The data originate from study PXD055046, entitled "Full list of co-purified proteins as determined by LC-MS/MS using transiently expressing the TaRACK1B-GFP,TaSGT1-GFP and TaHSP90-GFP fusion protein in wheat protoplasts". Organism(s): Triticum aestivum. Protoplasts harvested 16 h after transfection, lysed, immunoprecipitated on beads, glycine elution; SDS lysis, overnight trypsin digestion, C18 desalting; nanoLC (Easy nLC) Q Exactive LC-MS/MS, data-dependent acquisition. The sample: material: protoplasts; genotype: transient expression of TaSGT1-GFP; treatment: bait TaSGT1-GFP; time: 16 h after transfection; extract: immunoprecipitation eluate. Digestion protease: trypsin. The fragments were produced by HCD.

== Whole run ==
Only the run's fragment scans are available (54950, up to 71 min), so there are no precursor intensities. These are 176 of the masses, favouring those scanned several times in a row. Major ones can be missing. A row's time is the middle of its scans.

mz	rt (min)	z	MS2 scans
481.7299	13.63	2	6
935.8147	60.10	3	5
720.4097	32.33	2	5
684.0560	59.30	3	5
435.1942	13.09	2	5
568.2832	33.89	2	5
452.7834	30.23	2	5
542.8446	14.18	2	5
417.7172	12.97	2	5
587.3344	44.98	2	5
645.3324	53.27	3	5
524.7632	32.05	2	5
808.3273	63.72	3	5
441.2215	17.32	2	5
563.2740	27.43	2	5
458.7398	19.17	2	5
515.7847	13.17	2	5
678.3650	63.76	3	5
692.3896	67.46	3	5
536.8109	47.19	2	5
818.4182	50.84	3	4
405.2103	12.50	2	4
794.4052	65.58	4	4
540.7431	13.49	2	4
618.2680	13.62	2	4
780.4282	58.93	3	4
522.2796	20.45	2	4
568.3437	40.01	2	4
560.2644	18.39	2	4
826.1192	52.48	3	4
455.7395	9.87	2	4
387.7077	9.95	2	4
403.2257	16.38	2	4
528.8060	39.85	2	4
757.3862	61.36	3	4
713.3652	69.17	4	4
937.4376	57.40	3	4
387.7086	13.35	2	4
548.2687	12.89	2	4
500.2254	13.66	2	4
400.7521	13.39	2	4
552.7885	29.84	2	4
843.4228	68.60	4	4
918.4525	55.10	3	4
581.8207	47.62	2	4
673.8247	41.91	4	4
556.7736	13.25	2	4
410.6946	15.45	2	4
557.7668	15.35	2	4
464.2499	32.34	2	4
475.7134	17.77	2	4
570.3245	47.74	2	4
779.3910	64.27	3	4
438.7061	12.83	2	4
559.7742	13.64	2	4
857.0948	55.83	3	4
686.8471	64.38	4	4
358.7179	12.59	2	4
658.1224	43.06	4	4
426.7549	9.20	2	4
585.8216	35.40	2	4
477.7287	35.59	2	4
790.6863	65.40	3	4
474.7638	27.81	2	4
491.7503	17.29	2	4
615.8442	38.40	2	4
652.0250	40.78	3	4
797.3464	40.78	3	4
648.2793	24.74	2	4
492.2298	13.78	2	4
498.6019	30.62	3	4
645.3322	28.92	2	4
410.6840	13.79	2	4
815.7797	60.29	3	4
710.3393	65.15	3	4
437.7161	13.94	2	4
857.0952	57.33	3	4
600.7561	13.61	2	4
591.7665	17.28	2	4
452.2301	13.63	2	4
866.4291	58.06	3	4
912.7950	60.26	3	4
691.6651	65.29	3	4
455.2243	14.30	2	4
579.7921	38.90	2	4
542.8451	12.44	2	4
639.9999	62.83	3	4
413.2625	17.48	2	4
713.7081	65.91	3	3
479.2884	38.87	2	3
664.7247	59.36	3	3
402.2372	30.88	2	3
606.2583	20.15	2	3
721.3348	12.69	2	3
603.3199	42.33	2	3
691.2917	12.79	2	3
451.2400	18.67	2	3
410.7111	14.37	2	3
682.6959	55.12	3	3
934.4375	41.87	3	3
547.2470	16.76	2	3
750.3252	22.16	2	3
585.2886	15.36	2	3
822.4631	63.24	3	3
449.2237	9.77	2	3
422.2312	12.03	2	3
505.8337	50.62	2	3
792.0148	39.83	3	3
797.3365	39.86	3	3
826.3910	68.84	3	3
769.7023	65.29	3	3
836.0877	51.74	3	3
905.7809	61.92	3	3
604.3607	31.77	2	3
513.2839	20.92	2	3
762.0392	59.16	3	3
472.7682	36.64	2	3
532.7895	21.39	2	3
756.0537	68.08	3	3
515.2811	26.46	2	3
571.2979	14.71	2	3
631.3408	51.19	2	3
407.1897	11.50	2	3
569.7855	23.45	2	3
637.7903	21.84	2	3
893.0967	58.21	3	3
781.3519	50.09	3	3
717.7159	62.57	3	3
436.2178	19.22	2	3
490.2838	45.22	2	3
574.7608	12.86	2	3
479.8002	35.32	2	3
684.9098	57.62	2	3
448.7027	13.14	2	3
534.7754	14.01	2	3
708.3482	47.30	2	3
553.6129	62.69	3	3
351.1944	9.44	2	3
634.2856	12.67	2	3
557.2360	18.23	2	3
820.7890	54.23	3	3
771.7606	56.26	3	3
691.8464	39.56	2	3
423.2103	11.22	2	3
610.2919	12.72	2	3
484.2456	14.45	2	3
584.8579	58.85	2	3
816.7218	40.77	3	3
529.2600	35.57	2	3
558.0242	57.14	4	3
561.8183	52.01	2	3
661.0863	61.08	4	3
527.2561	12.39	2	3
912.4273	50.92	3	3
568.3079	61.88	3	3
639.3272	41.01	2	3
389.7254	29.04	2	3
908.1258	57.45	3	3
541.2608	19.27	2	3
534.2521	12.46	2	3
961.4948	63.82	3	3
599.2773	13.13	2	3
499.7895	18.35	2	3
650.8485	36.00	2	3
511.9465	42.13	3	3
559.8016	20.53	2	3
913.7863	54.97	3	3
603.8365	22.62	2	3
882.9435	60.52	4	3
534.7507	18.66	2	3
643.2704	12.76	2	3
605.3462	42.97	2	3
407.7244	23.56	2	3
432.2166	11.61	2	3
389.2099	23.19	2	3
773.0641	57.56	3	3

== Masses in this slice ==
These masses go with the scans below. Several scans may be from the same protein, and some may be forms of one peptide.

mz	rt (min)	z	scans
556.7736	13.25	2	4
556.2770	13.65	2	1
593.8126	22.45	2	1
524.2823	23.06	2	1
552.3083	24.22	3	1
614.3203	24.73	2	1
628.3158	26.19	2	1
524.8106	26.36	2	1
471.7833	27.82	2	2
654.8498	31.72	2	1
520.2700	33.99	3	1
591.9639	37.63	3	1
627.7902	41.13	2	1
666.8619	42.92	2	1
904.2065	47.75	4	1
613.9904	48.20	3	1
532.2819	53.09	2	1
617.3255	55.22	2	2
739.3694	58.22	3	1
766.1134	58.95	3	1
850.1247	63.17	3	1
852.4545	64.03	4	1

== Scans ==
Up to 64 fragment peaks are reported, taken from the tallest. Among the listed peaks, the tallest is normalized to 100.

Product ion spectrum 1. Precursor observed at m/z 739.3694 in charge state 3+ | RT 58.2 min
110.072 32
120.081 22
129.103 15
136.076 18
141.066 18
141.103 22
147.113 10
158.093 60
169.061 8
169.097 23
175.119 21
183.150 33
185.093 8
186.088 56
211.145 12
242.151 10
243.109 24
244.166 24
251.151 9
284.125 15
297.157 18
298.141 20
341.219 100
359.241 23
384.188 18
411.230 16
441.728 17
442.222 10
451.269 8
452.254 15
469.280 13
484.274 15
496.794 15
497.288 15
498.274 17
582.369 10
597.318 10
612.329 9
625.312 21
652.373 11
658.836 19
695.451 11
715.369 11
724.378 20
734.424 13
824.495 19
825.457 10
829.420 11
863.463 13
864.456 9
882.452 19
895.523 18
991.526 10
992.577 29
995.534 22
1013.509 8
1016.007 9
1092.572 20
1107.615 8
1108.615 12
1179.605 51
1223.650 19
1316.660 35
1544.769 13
Top hit: NAGANMIDIHSTQEFLDALR (confidence 90%)
From: Thioredoxin domain-containing protein (LOC123115436, A0A3B5YVP4)
Assigned peaks:
Imm-H	110.072
Imm-F	120.081
a2	158.093
b2-NH3	169.061
y1	175.119
b2	186.088
b3	243.109
y3	359.241
y11^2+	658.836
y12^2+	715.369
y6	734.424
y7	863.463
y8	991.526
y18^2+	1016.007
y9	1092.572
y10	1179.605
y11	1316.660
y13	1544.769

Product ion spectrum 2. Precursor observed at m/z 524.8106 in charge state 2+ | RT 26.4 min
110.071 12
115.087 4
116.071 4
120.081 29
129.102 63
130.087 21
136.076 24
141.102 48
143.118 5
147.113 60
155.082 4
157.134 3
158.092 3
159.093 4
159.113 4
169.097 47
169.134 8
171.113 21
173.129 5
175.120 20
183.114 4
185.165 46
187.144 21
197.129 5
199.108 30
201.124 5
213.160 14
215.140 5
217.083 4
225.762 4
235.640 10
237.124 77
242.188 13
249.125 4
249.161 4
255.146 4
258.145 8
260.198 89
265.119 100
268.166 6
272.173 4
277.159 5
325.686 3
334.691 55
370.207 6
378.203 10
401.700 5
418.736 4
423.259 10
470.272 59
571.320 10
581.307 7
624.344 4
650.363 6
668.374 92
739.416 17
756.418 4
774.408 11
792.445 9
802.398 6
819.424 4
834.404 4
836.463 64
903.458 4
Top hit: VIPAPTPTPR (confidence 99%)
From: poly(A)-specific ribonuclease (LOC123180866, A0A3B5YV34)
Assigned peaks:
y1-NH3	158.092
y1	175.120
a2	185.165
b2	213.160
y2-NH3	255.146
y2	272.173
y5-H2O^2+	277.159
y6-H2O^2+	325.686
y6^2+	334.691
y7^2+	370.207
y8^2+	418.736
y4	470.272
y5	571.320
y6-H2O	650.363
y6	668.374
y7	739.416
y8	836.463

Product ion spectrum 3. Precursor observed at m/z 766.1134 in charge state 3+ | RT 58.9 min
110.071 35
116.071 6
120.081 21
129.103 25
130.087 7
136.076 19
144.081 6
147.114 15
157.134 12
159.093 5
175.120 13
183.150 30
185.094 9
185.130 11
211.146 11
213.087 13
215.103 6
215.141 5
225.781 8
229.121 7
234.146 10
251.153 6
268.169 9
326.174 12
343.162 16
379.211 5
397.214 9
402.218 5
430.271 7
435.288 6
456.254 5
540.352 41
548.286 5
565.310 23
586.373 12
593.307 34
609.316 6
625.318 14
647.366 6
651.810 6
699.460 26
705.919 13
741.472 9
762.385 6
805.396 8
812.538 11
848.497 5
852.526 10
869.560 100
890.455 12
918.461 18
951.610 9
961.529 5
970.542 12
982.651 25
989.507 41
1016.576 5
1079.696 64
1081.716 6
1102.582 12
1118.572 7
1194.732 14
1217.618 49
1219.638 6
Top hit: VDQLHPDLAIDPLGILRPVSK (confidence 90%)
From: poly(A)-specific ribonuclease (LOC123180866, A0A3B5YV34)
Assigned peaks:
Imm-H	110.071
y1-H2O	129.103
y1-NH3	130.087
y1	147.114
int. LA-CO	157.134
int. PL-CO	183.150
int. PD-CO	185.094
int. LA	185.130
int. PL	211.146
int. PD	213.087
b2	215.103
int. DL	229.121
y2	234.146
int. LH	251.153
int. PLG	268.169
int. PDL	326.174
b3	343.162
int. QLH	379.211
y4	430.271
y8^2+	435.288
b4	456.254
y10^2+	540.352
a5	565.310
y5	586.373
b5	593.307
b11^2+	609.316
int. PDLAID	625.318
y6	699.460
b7	805.396
y7	812.538
y8-NH3	852.526
y8	869.560
b8	918.461
y9	982.651
b9	989.507
y10	1079.696
b10	1102.582
y11	1194.732
b11	1217.618

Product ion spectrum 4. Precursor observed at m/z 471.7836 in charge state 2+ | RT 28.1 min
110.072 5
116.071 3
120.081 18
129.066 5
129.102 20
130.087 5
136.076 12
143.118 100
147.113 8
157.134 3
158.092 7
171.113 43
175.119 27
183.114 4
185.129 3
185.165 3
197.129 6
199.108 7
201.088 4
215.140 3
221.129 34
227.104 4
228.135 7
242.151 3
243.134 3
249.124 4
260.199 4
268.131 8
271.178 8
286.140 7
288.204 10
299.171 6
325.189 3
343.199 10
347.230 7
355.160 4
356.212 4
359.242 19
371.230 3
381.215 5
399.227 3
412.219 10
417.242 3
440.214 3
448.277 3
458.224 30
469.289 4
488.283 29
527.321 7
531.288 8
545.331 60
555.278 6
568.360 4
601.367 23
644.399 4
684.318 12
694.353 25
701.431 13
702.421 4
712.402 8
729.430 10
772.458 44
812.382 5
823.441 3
Top hit: AVAGVPTSLK (confidence 99%)
From: ribose-5-phosphate isomerase (CFC21_029816, A0A9R1JGG4)
Assigned peaks:
int. AG	129.066
y1-H2O	129.102
y1-NH3	130.087
a2	143.118
y1	147.113
b2	171.113
int. VP	197.129
int. PT	199.108
int. VAG	228.135
b3	242.151
y2	260.199
int. PTS-H2O	268.131
a4	271.178
int. PTS	286.140
b4	299.171
int. AGVP	325.189
y3	347.230
int. PTSL	399.227
y4	448.277
y5-H2O	527.321
y5	545.331
y6	644.399
y8	772.458

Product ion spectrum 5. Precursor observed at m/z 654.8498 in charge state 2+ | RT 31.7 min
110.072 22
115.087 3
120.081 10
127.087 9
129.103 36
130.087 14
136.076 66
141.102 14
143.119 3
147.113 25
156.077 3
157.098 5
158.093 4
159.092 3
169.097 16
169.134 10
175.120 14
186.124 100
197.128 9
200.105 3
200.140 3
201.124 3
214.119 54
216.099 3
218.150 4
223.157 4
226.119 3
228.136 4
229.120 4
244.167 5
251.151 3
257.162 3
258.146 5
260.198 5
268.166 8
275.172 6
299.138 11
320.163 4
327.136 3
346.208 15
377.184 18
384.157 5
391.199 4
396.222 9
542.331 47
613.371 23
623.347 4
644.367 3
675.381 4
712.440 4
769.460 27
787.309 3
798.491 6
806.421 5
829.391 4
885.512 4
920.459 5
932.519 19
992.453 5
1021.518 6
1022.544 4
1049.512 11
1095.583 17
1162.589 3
Top hit: NVYYGVAPVAQK (confidence 99%)
From: Xylanase inhibitor protein 1 (XIPI, Q8L5C6)
Assigned peaks:
y1-H2O	129.103
y1-NH3	130.087
Imm-Y	136.076
int. AP-CO	141.102
y1	147.113
int. GV	157.098
int. AP	169.097
int. PV-CO	169.134
a2	186.124
int. PV	197.128
int. AQ	200.105
b2	214.119
int. GVA	228.136
y2-H2O	257.162
y2-NH3	258.146
int. VAP	268.166
y2	275.172
int. YY-CO	299.138
int. YGV	320.163
int. YY	327.136
y3	346.208
b3	377.184
int. YYG	384.157
int. YGVA	391.199
y5	542.331
y6	613.371
y7	712.440
y8	769.460
y9	932.519
y10	1095.583
b11	1162.589

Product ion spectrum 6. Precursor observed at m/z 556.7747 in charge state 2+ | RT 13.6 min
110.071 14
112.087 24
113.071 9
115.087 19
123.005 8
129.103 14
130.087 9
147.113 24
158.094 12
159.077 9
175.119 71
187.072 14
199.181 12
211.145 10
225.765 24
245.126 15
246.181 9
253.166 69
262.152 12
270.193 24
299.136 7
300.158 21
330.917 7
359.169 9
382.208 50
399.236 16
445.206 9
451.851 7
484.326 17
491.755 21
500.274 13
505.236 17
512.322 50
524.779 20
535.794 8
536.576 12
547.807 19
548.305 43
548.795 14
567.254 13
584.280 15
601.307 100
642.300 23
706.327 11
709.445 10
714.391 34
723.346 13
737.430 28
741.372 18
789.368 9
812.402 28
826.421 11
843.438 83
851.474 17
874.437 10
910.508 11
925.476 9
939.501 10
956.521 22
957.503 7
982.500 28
Top hit: DAIAVHNTDR with an M+1 precursor (confidence 90%)
From: Thioredoxin domain-containing protein (LOC123115436, A0A3B5YVP4)
Assigned peaks:
Imm-H	110.071
Imm-R-NH3	112.087
y1-NH3	158.094
a2	159.077
y1	175.119
b2	187.072
b3	300.158
y4	505.236
y5	642.300
y6-H2O	723.346
y6	741.372
y7	812.402
y8	925.476

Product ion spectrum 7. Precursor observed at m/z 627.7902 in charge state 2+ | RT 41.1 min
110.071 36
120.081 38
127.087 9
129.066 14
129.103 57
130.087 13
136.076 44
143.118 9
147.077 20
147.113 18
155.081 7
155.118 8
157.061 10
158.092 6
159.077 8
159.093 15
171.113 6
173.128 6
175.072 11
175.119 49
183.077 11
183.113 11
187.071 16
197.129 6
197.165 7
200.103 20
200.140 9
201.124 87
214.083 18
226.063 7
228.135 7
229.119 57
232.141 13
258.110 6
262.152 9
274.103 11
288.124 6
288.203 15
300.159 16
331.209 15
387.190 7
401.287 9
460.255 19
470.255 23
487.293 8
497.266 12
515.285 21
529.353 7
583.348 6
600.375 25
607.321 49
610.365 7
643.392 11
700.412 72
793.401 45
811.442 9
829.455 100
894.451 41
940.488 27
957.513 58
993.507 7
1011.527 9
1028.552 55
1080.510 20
Top hit: SSGETWFEVGR (confidence 99%)
From: poly(A)-specific ribonuclease (LOC123180866, A0A3B5YV34)
Assigned peaks:
Imm-F	120.081
a2	147.077
b2-H2O	157.061
y1-NH3	158.092
Imm-W	159.093
b2	175.072
y1	175.119
b3-H2O	214.083
y2	232.141
int. SGE	274.103
y3	331.209
y4	460.255
y5	607.321
y6	793.401
y7	894.451
y9	1080.510

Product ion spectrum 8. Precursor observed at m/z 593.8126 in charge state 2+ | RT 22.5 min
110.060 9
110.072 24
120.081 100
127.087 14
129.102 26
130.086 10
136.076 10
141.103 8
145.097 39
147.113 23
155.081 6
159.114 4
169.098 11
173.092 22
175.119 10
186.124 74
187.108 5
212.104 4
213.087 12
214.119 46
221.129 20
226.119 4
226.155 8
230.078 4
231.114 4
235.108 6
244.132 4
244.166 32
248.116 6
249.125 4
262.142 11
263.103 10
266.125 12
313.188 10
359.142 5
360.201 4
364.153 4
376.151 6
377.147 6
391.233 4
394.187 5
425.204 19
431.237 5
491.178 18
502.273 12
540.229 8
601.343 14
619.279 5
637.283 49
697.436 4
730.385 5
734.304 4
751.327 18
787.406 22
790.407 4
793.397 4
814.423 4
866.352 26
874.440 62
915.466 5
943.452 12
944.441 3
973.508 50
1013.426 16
Top hit: NVVSGEVAAAGGR (confidence 99%)
From: Pre-mRNA-splicing factor ISY1 (LOC123137394, A0A341X041)
Assigned peaks:
y1	175.119
a2	186.124
b2	214.119
b3	313.188
y4	360.201
y5	431.237
y6	502.273
y7	601.343
y8	730.385
y9	787.406
y10	874.440
y11	973.508
Probably mixed in: ATFDNPDYDK/2 at m/z 593.26, with y1 147.113, b2 173.092, y2 262.142, y3 425.204, y4 540.229, y5 637.283, y6 751.327, y7 866.352, y8 1013.426

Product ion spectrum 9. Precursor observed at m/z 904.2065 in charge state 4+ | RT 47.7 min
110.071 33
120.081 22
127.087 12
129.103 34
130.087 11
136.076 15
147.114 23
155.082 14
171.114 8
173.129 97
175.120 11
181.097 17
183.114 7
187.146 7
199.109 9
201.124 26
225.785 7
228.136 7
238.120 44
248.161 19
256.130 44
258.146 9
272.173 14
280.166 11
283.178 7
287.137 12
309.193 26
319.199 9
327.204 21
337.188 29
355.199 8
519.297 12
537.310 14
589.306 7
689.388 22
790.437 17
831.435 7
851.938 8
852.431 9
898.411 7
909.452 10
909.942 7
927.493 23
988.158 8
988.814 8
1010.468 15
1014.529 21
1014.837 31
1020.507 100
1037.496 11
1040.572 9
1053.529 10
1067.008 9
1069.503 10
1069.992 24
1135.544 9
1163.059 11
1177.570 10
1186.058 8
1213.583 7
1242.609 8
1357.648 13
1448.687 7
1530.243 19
Top hit: TVGPTVPSAYLDNRLPDDASYGFHLHTPTTAATK (confidence 90%)
From: Glycosyltransferase (LOC123122209, A0A3B6MWF5)
Assigned peaks:
Imm-H	110.071
Imm-F	120.081
int. GP-CO	127.087
y1-H2O	129.103
y1-NH3	130.087
Imm-Y	136.076
y1	147.114
int. GP	155.082
int. PT-CO	171.114
a2	173.129
int. PT-H2O	181.097
b2-H2O	183.114
int. PT	199.109
b2	201.124
int. GPT-H2O	238.120
y2	248.161
int. GPT	256.130
b3	258.146
y3	319.199
a4	327.204
b4-H2O	337.188
b4	355.199
b6-H2O	537.310
y7	689.388
y8	790.437
y16^2+	851.938
y17^2+	909.452
y9	927.493
y27^3+	988.158
y28^3+	1020.507
y10	1040.572
y29^3+	1053.529
y28^2+	1530.243

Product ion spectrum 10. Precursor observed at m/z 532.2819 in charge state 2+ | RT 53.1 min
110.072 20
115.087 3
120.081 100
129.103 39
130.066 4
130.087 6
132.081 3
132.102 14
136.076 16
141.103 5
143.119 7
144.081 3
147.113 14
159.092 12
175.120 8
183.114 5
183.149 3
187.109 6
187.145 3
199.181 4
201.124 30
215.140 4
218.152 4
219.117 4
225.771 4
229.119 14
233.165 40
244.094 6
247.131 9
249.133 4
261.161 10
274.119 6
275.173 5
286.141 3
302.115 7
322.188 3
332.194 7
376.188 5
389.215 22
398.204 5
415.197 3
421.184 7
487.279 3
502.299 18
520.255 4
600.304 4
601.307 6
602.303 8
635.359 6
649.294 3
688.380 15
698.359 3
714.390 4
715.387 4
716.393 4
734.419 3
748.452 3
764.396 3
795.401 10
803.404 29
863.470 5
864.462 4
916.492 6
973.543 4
Top hit: FLDWLGGGAK (confidence 99%)
From: Uncharacterized protein (CFC21_055917, A0A9R1KAJ4)
Assigned peaks:
Imm-F	120.081
y1-H2O	129.103
y1-NH3	130.087
y1	147.113
Imm-W	159.092
y2-NH3	201.124
y2	218.152
int. LD	229.119
a2	233.165
b2	261.161
int. DW-CO	274.119
y3	275.173
int. DW	302.115
y4	332.194
b3	376.188
y5	389.215
int. LDW	415.197
y6	502.299
y7	688.380
y8	803.404
y9	916.492

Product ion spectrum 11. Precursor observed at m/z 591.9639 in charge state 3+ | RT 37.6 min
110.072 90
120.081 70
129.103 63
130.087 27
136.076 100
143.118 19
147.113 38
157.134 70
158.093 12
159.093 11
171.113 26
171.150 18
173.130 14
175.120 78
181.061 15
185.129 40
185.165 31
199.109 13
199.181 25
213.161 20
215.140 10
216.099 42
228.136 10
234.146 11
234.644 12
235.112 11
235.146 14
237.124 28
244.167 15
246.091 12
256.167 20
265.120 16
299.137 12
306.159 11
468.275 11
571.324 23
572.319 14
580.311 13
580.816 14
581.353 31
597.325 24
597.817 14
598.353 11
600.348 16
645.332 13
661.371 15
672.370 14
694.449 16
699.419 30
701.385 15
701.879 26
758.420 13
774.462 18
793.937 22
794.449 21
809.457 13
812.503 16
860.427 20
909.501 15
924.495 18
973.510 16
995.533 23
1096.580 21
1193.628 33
Top hit: SQTYTPTADDIGHVLR (confidence 99%)
From: poly(A)-specific ribonuclease (LOC123180866, A0A3B5YV34)
Assigned peaks:
Imm-H	110.072
Imm-Y	136.076
y1-NH3	158.093
y1	175.120
b2	216.099
b3-H2O	299.137
y5	581.353
y11^2+	597.325
y6	694.449
y7	809.457
y8	924.495
y9	995.533
y10	1096.580
y11	1193.628

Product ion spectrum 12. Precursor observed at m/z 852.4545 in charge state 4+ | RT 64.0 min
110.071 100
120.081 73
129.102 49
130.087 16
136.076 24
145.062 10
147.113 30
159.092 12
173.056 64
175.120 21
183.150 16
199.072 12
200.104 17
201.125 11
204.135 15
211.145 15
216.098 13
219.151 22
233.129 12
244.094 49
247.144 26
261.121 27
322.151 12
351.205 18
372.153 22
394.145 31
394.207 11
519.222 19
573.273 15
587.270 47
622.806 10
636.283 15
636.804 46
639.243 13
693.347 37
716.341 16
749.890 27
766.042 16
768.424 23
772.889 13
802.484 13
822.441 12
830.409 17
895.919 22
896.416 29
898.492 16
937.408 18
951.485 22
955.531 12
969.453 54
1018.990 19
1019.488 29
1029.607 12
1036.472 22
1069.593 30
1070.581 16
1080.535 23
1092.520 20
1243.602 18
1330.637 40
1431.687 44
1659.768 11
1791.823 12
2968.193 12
Top hit: (ac)-AAHDSDLGGAVHVLLLPYPSQGHINPILQFGK (confidence 90%)
From: Glycosyltransferase (LOC123122209, A0A3B6MWF5)
Assigned peaks:
Imm-H	110.071
Imm-F	120.081
y1-H2O	129.102
y1-NH3	130.087
Imm-Y	136.076
y1	147.113
y2	204.135
b3	322.151
y3	351.205
int. PYPSQ	573.273
b12^2+	587.270
b13^2+	636.804
b6	639.243
b14^2+	693.347
b15^2+	749.890
y14^2+	768.424
y7	802.484
y16^2+	898.492
b10	937.408
y9	1029.607
b11	1036.472
Probably mixed in: DGAQFVFMDLTSYEEYRLNEK/3 at m/z 852.40, with b2 173.056, b3 244.094, b4 372.153, b5 519.222, y8 1080.535, y9 1243.602, y10 1330.637, y11 1431.687

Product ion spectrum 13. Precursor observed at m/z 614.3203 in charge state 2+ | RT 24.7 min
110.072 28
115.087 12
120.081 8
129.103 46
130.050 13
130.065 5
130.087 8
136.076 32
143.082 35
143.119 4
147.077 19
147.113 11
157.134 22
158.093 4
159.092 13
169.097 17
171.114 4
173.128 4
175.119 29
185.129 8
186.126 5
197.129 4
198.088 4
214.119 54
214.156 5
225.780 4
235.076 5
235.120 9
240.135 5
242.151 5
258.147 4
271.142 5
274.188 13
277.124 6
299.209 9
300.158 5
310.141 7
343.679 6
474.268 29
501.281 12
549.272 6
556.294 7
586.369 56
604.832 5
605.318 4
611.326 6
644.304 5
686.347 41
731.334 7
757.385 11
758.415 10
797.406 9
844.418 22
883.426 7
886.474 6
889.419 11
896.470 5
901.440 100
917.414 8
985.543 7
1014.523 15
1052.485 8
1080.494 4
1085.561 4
Top hit: AAAIGSAPDAEVR (confidence 99%)
From: Uncharacterized protein (CFC21_055917, A0A9R1KAJ4)
Assigned peaks:
a2	115.087
b2	143.082
int. IG-CO	143.119
int. AI-CO	157.134
y1-NH3	158.093
int. AP	169.097
int. IG	171.114
y1	175.119
int. AI	185.129
a3	186.126
b3	214.119
int. IGS-H2O	240.135
int. AIG	242.151
int. IGS	258.147
y2	274.188
int. AEV	300.158
y6^2+	343.679
y4	474.268
precursor-H2O^2+	605.318
y6	686.347
y7	757.385
y8	844.418
y9-H2O	883.426
y9	901.440
y10	1014.523
y11	1085.561

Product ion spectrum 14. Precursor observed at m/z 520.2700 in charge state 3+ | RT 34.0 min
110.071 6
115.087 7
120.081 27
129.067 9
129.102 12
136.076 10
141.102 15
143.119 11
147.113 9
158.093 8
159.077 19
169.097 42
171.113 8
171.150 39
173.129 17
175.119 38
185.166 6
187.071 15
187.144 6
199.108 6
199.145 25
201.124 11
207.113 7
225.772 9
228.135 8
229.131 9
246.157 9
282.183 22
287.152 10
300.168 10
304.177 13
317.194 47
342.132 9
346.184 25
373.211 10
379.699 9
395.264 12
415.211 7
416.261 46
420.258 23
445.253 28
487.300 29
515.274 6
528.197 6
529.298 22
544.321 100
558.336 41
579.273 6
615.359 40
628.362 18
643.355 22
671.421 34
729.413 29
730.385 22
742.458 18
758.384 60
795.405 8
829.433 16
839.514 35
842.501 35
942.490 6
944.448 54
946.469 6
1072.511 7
Top hit: FRLPEDADAGAVAAR (confidence 99%)
From: SHSP domain-containing protein (CFC21_094045, A0A9R1LMC8)
Assigned peaks:
Imm-F	120.081
int. AG	129.067
int. AV-CO	143.119
y1-NH3	158.093
int. DA-CO	159.077
int. AV	171.113
y1	175.119
int. DA	187.071
int. GAV	228.135
y2-NH3	229.131
y2	246.157
b2-NH3	287.152
y3-NH3	300.168
b2	304.177
y3	317.194
int. PED	342.132
b6^2+	379.699
b7^2+	415.211
y4	416.261
y5	487.300
int. PEDAD	528.197
y6	544.321
y7	615.359
b5	643.355
y8	730.385
b6	758.384
b8	944.448
b10	1072.511

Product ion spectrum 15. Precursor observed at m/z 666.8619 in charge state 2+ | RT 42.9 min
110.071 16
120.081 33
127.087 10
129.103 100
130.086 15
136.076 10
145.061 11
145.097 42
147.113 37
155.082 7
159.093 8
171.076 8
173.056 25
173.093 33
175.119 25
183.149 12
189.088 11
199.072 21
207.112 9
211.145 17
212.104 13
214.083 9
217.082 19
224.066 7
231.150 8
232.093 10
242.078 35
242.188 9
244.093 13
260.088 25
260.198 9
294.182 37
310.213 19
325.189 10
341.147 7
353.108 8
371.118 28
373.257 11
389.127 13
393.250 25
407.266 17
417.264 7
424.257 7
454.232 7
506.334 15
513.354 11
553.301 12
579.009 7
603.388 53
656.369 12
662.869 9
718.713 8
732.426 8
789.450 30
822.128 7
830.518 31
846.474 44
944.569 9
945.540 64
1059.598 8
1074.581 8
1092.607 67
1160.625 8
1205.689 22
Top hit: TATDNPNIVFLK (confidence 99%)
From: Thioredoxin domain-containing protein (LOC123115436, A0A3B5YVP4)
Assigned peaks:
Imm-F	120.081
y1-H2O	129.103
y1-NH3	130.086
a2	145.097
y1	147.113
b2-H2O	155.082
b2	173.093
y2-H2O	242.188
y2	260.198
int. PNI	325.189
y3	407.266
int. PNIV	424.257
y4	506.334
y7	830.518
y8	944.569
y9	1059.598
y10	1160.625

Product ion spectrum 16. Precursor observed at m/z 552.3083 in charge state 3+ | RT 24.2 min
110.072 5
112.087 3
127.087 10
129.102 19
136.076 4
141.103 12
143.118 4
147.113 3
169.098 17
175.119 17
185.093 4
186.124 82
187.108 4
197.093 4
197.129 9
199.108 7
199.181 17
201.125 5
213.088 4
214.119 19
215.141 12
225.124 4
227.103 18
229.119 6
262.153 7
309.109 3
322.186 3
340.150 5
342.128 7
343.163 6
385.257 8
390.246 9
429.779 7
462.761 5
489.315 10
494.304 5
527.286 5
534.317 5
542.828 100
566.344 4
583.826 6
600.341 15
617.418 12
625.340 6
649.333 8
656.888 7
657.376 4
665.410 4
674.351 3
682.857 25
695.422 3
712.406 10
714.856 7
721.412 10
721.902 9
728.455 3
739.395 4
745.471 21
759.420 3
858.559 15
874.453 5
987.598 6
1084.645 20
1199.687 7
Top hit: unassigned

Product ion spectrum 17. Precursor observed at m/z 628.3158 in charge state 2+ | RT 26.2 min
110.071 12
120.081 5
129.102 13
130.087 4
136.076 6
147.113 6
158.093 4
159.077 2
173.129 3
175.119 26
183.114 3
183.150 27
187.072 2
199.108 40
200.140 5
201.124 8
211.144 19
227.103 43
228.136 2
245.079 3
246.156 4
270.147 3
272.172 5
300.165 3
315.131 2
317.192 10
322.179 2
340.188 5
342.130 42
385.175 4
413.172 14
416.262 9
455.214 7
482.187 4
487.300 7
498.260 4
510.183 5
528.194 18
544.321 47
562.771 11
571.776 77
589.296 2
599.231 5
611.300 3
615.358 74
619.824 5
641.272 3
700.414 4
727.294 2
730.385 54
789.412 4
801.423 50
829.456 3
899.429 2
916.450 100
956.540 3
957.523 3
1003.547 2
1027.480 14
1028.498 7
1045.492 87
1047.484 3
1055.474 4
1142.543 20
Relative to scan 14, the neutral mass is about 303.17 Da lighter. The peaks in common include that scan's y1, y2, y3, y4, y5, y6, y7 and y8. Moved by the same mass: scan 14's b5 to 340.188 (b3 here), b6 to 455.214 (b4 here), b8 to 641.272 (b6 here).
Top hit: LPEDADAGAVAAR (confidence 99%)
From: SHSP domain-containing protein (CFC21_094045, A0A9R1LMC8)
Assigned peaks:
y1-NH3	158.093
int. DA-CO	159.077
y1	175.119
a2	183.150
int. DA	187.072
int. PE-CO	199.108
b2	211.144
int. PE	227.103
int. GAV	228.136
int. ED	245.079
y2	246.156
y3-NH3	300.165
int. ADAG	315.131
y3	317.192
b3-H2O	322.179
b3	340.188
int. PED	342.130
y4	416.262
b4	455.214
y5	487.300
int. PEDAD	528.194
y6	544.321
y12-H2O^2+	562.771
y12^2+	571.776
int. PEDADA	599.231
y7	615.358
b6	641.272
y8	730.385
y9	801.423
y10-NH3	899.429
y10	916.450
y11-H2O	1027.480
y11	1045.492
y12	1142.543

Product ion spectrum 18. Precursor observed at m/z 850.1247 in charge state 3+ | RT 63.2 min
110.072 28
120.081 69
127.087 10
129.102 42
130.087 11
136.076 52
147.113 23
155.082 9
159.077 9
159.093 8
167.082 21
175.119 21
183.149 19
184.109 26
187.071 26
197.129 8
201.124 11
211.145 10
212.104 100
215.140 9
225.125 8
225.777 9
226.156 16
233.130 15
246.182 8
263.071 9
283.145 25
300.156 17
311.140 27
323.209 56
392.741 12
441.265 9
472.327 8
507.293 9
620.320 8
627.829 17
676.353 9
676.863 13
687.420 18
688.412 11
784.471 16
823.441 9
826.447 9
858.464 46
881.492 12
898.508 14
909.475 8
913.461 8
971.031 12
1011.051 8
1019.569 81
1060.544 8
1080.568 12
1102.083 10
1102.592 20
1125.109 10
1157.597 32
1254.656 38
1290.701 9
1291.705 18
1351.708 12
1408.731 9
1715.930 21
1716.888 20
Top hit: DAIPNPPKPPLGPPPSFTAFNFVK (confidence 99%)
From: Uncharacterized protein (CFC21_055917, A0A9R1KAJ4)
Assigned peaks:
Imm-F	120.081
y1-H2O	129.102
y1-NH3	130.087
y1	147.113
a2	159.077
b2	187.071
y3^2+	197.129
y2	246.182
b3	300.156
int. PPK	323.209
y4	507.293
y11^2+	627.829
y12^2+	676.353
y7	826.447
y16^2+	858.464
y18^2+	971.031
y19-NH3^2+	1011.051
y19^2+	1019.569
y9	1060.544
y21^2+	1125.109
y10	1157.597
y11	1254.656
y12	1351.708
y13	1408.731
y16	1715.930

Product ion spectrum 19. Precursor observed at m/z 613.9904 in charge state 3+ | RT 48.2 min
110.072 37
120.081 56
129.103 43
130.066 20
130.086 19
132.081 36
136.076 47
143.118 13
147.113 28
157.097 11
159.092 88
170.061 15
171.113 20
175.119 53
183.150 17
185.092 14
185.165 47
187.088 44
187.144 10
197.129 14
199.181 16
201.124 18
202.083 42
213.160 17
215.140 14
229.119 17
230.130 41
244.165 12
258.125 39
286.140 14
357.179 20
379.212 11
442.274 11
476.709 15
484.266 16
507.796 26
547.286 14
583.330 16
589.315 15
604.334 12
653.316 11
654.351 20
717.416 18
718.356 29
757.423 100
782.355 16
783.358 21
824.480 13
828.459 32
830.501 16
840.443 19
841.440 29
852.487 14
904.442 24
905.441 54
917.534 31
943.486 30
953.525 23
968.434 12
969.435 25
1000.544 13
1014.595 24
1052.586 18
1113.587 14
Top hit: SNLSSGEIVEQLVHATR (confidence 90%)
From: Radical SAM core domain-containing protein (LOC123093085, A0A1D5XM60)
Assigned peaks:
Imm-H	110.072
y1	175.119
b2	202.083
y4	484.266
y5	583.330
y7	824.480
y8	953.525
y9	1052.586

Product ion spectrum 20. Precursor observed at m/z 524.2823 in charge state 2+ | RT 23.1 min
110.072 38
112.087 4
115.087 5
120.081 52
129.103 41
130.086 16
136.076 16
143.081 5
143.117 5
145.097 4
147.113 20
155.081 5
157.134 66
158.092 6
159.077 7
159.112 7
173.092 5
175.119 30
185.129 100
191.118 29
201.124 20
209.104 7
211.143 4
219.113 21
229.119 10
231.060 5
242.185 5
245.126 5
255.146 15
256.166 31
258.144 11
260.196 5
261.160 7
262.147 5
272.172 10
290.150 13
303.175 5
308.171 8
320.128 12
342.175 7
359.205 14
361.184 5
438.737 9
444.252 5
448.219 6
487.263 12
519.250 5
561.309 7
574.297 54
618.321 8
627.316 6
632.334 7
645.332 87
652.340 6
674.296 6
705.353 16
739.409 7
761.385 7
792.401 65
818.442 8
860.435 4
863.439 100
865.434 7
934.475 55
Top hit: IAAFASQSPR (confidence 99%)
From: AT-hook motif nuclear-localized protein (CAMPLR22A2D_LOCUS5820, A0A7H4LRE6)
Assigned peaks:
Imm-R-NH3	112.087
int. AA-CO	115.087
Imm-F	120.081
int. AA	143.081
a2	157.134
y1-NH3	158.092
int. AS	159.077
y1	175.119
b2	185.129
int. AF-CO	191.118
int. AF	219.113
y2-NH3	255.146
b3	256.166
y2	272.172
int. AAF	290.150
y3-NH3	342.175
y3	359.205
y4	487.263
b6	561.309
y5	574.297
y6-H2O	627.316
y6	645.332
y7	792.401
y8	863.439
y9	934.475

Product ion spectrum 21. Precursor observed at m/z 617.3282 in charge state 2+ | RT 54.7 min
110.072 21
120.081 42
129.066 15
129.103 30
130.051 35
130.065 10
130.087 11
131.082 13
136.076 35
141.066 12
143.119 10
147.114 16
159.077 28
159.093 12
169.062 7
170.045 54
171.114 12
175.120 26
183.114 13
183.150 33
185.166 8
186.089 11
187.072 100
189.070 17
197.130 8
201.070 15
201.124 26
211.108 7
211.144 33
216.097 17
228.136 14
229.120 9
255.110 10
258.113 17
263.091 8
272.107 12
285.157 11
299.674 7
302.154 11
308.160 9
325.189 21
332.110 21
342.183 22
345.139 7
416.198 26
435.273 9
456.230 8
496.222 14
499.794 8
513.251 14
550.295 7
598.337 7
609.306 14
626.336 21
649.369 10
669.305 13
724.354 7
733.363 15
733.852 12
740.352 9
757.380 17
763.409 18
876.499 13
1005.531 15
Top hit: EVELNVDFLR (confidence 99%)
From: Multifunctional methyltransferase subunit TRM112-like protein (A0A3B6C2M5)
Assigned peaks:
Imm-F	120.081
y1	175.120
a2	201.124
b2-H2O	211.108
b2	229.120
y5^2+	325.189
y3	435.273
y4	550.295
y5	649.369
y6	763.409
y7	876.499
y8	1005.531

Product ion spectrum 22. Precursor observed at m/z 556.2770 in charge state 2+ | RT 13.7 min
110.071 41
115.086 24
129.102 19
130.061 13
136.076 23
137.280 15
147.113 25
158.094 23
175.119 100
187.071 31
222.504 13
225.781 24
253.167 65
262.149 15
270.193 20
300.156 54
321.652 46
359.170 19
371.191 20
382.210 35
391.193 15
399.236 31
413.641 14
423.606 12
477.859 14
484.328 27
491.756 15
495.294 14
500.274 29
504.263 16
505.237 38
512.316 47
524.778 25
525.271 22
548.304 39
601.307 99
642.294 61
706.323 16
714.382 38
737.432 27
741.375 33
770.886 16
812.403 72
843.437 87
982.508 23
Top hit: DAIAVHNTDR (confidence 95%)
From: Thioredoxin domain-containing protein (LOC123115436, A0A3B5YVP4)
Assigned peaks:
Imm-H	110.071
y1-NH3	158.094
y1	175.119
b2	187.071
b3	300.156
y5^2+	321.652
b4	371.191
y3	391.193
y4	505.237
y5	642.294
y6	741.375
y7	812.403

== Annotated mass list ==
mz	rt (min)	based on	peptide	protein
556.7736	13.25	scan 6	DAIAVHNTDR with an M+1 precursor	Thioredoxin domain-containing protein (A0A3B5YVP4)
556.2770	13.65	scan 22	DAIAVHNTDR	Thioredoxin domain-containing protein (A0A3B5YVP4)
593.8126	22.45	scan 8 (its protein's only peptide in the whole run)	NVVSGEVAAAGGR	Pre-mRNA-splicing factor ISY1 (A0A341X041) (rests on one peptide)
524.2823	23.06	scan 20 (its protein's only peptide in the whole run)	IAAFASQSPR	AT-hook motif nuclear-localized protein (A0A7H4LRE6) (rests on one peptide)
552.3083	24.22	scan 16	unknown	-
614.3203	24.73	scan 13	AAAIGSAPDAEVR	Uncharacterized protein (A0A9R1KAJ4)
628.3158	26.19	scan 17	LPEDADAGAVAAR	SHSP domain-containing protein (A0A9R1LMC8)
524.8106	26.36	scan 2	VIPAPTPTPR	poly(A)-specific ribonuclease (A0A3B5YV34)
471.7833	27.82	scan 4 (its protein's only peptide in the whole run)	AVAGVPTSLK	ribose-5-phosphate isomerase (A0A9R1JGG4) (rests on one peptide)
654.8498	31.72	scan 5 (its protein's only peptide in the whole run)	NVYYGVAPVAQK	XIPI (rests on one peptide)
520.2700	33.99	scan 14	FRLPEDADAGAVAAR	SHSP domain-containing protein (A0A9R1LMC8)
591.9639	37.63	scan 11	SQTYTPTADDIGHVLR	poly(A)-specific ribonuclease (A0A3B5YV34)
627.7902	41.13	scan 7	SSGETWFEVGR	poly(A)-specific ribonuclease (A0A3B5YV34)
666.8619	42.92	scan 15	TATDNPNIVFLK	Thioredoxin domain-containing protein (A0A3B5YVP4)
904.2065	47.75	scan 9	TVGPTVPSAYLDNRLPDDASYGFHLHTPTTAATK	Glycosyltransferase (A0A3B6MWF5)
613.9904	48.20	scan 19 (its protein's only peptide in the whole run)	SNLSSGEIVEQLVHATR	Radical SAM core domain-containing protein (A0A1D5XM60) (rests on one peptide)
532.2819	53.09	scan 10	FLDWLGGGAK	Uncharacterized protein (A0A9R1KAJ4)
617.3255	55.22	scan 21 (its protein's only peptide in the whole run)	EVELNVDFLR	Multifunctional methyltransferase subunit TRM112-like protein (A0A3B6C2M5) (rests on one peptide)
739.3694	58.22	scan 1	NAGANMIDIHSTQEFLDALR	Thioredoxin domain-containing protein (A0A3B5YVP4)
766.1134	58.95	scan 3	VDQLHPDLAIDPLGILRPVSK	poly(A)-specific ribonuclease (A0A3B5YV34)
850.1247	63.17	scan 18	DAIPNPPKPPLGPPPSFTAFNFVK	Uncharacterized protein (A0A9R1KAJ4)
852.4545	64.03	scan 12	(ac)-AAHDSDLGGAVHVLLLPYPSQGHINPILQFGK	Glycosyltransferase (A0A3B6MWF5)

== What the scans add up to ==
- Scans 1, 6, 15 and 22: 3 peptides of Thioredoxin domain-containing protein (LOC123115436, A0A3B5YVP4). These scans cover residues 74-93, 122-133 and 179-188 of its 215 residues.
- Scans 2, 3, 7 and 11: 4 peptides of poly(A)-specific ribonuclease (LOC123180866, A0A3B5YV34). These scans cover residues 169-195, 220-229 and 480-500 of its 605 residues.
- Scans 9 and 12: 2 peptides of Glycosyltransferase (LOC123122209, A0A3B6MWF5). These scans cover residues 2-33 and 238-271 of its 473 residues.
- Scans 10, 13 and 18: 3 peptides of Uncharacterized protein (CFC21_055917, A0A9R1KAJ4). These scans cover residues 198-221, 261-273 and 334-343 of its 427 residues.
- Scans 14 and 17: 2 peptides of SHSP domain-containing protein (CFC21_094045, A0A9R1LMC8). These scans cover residues 137-151 of its 179 residues.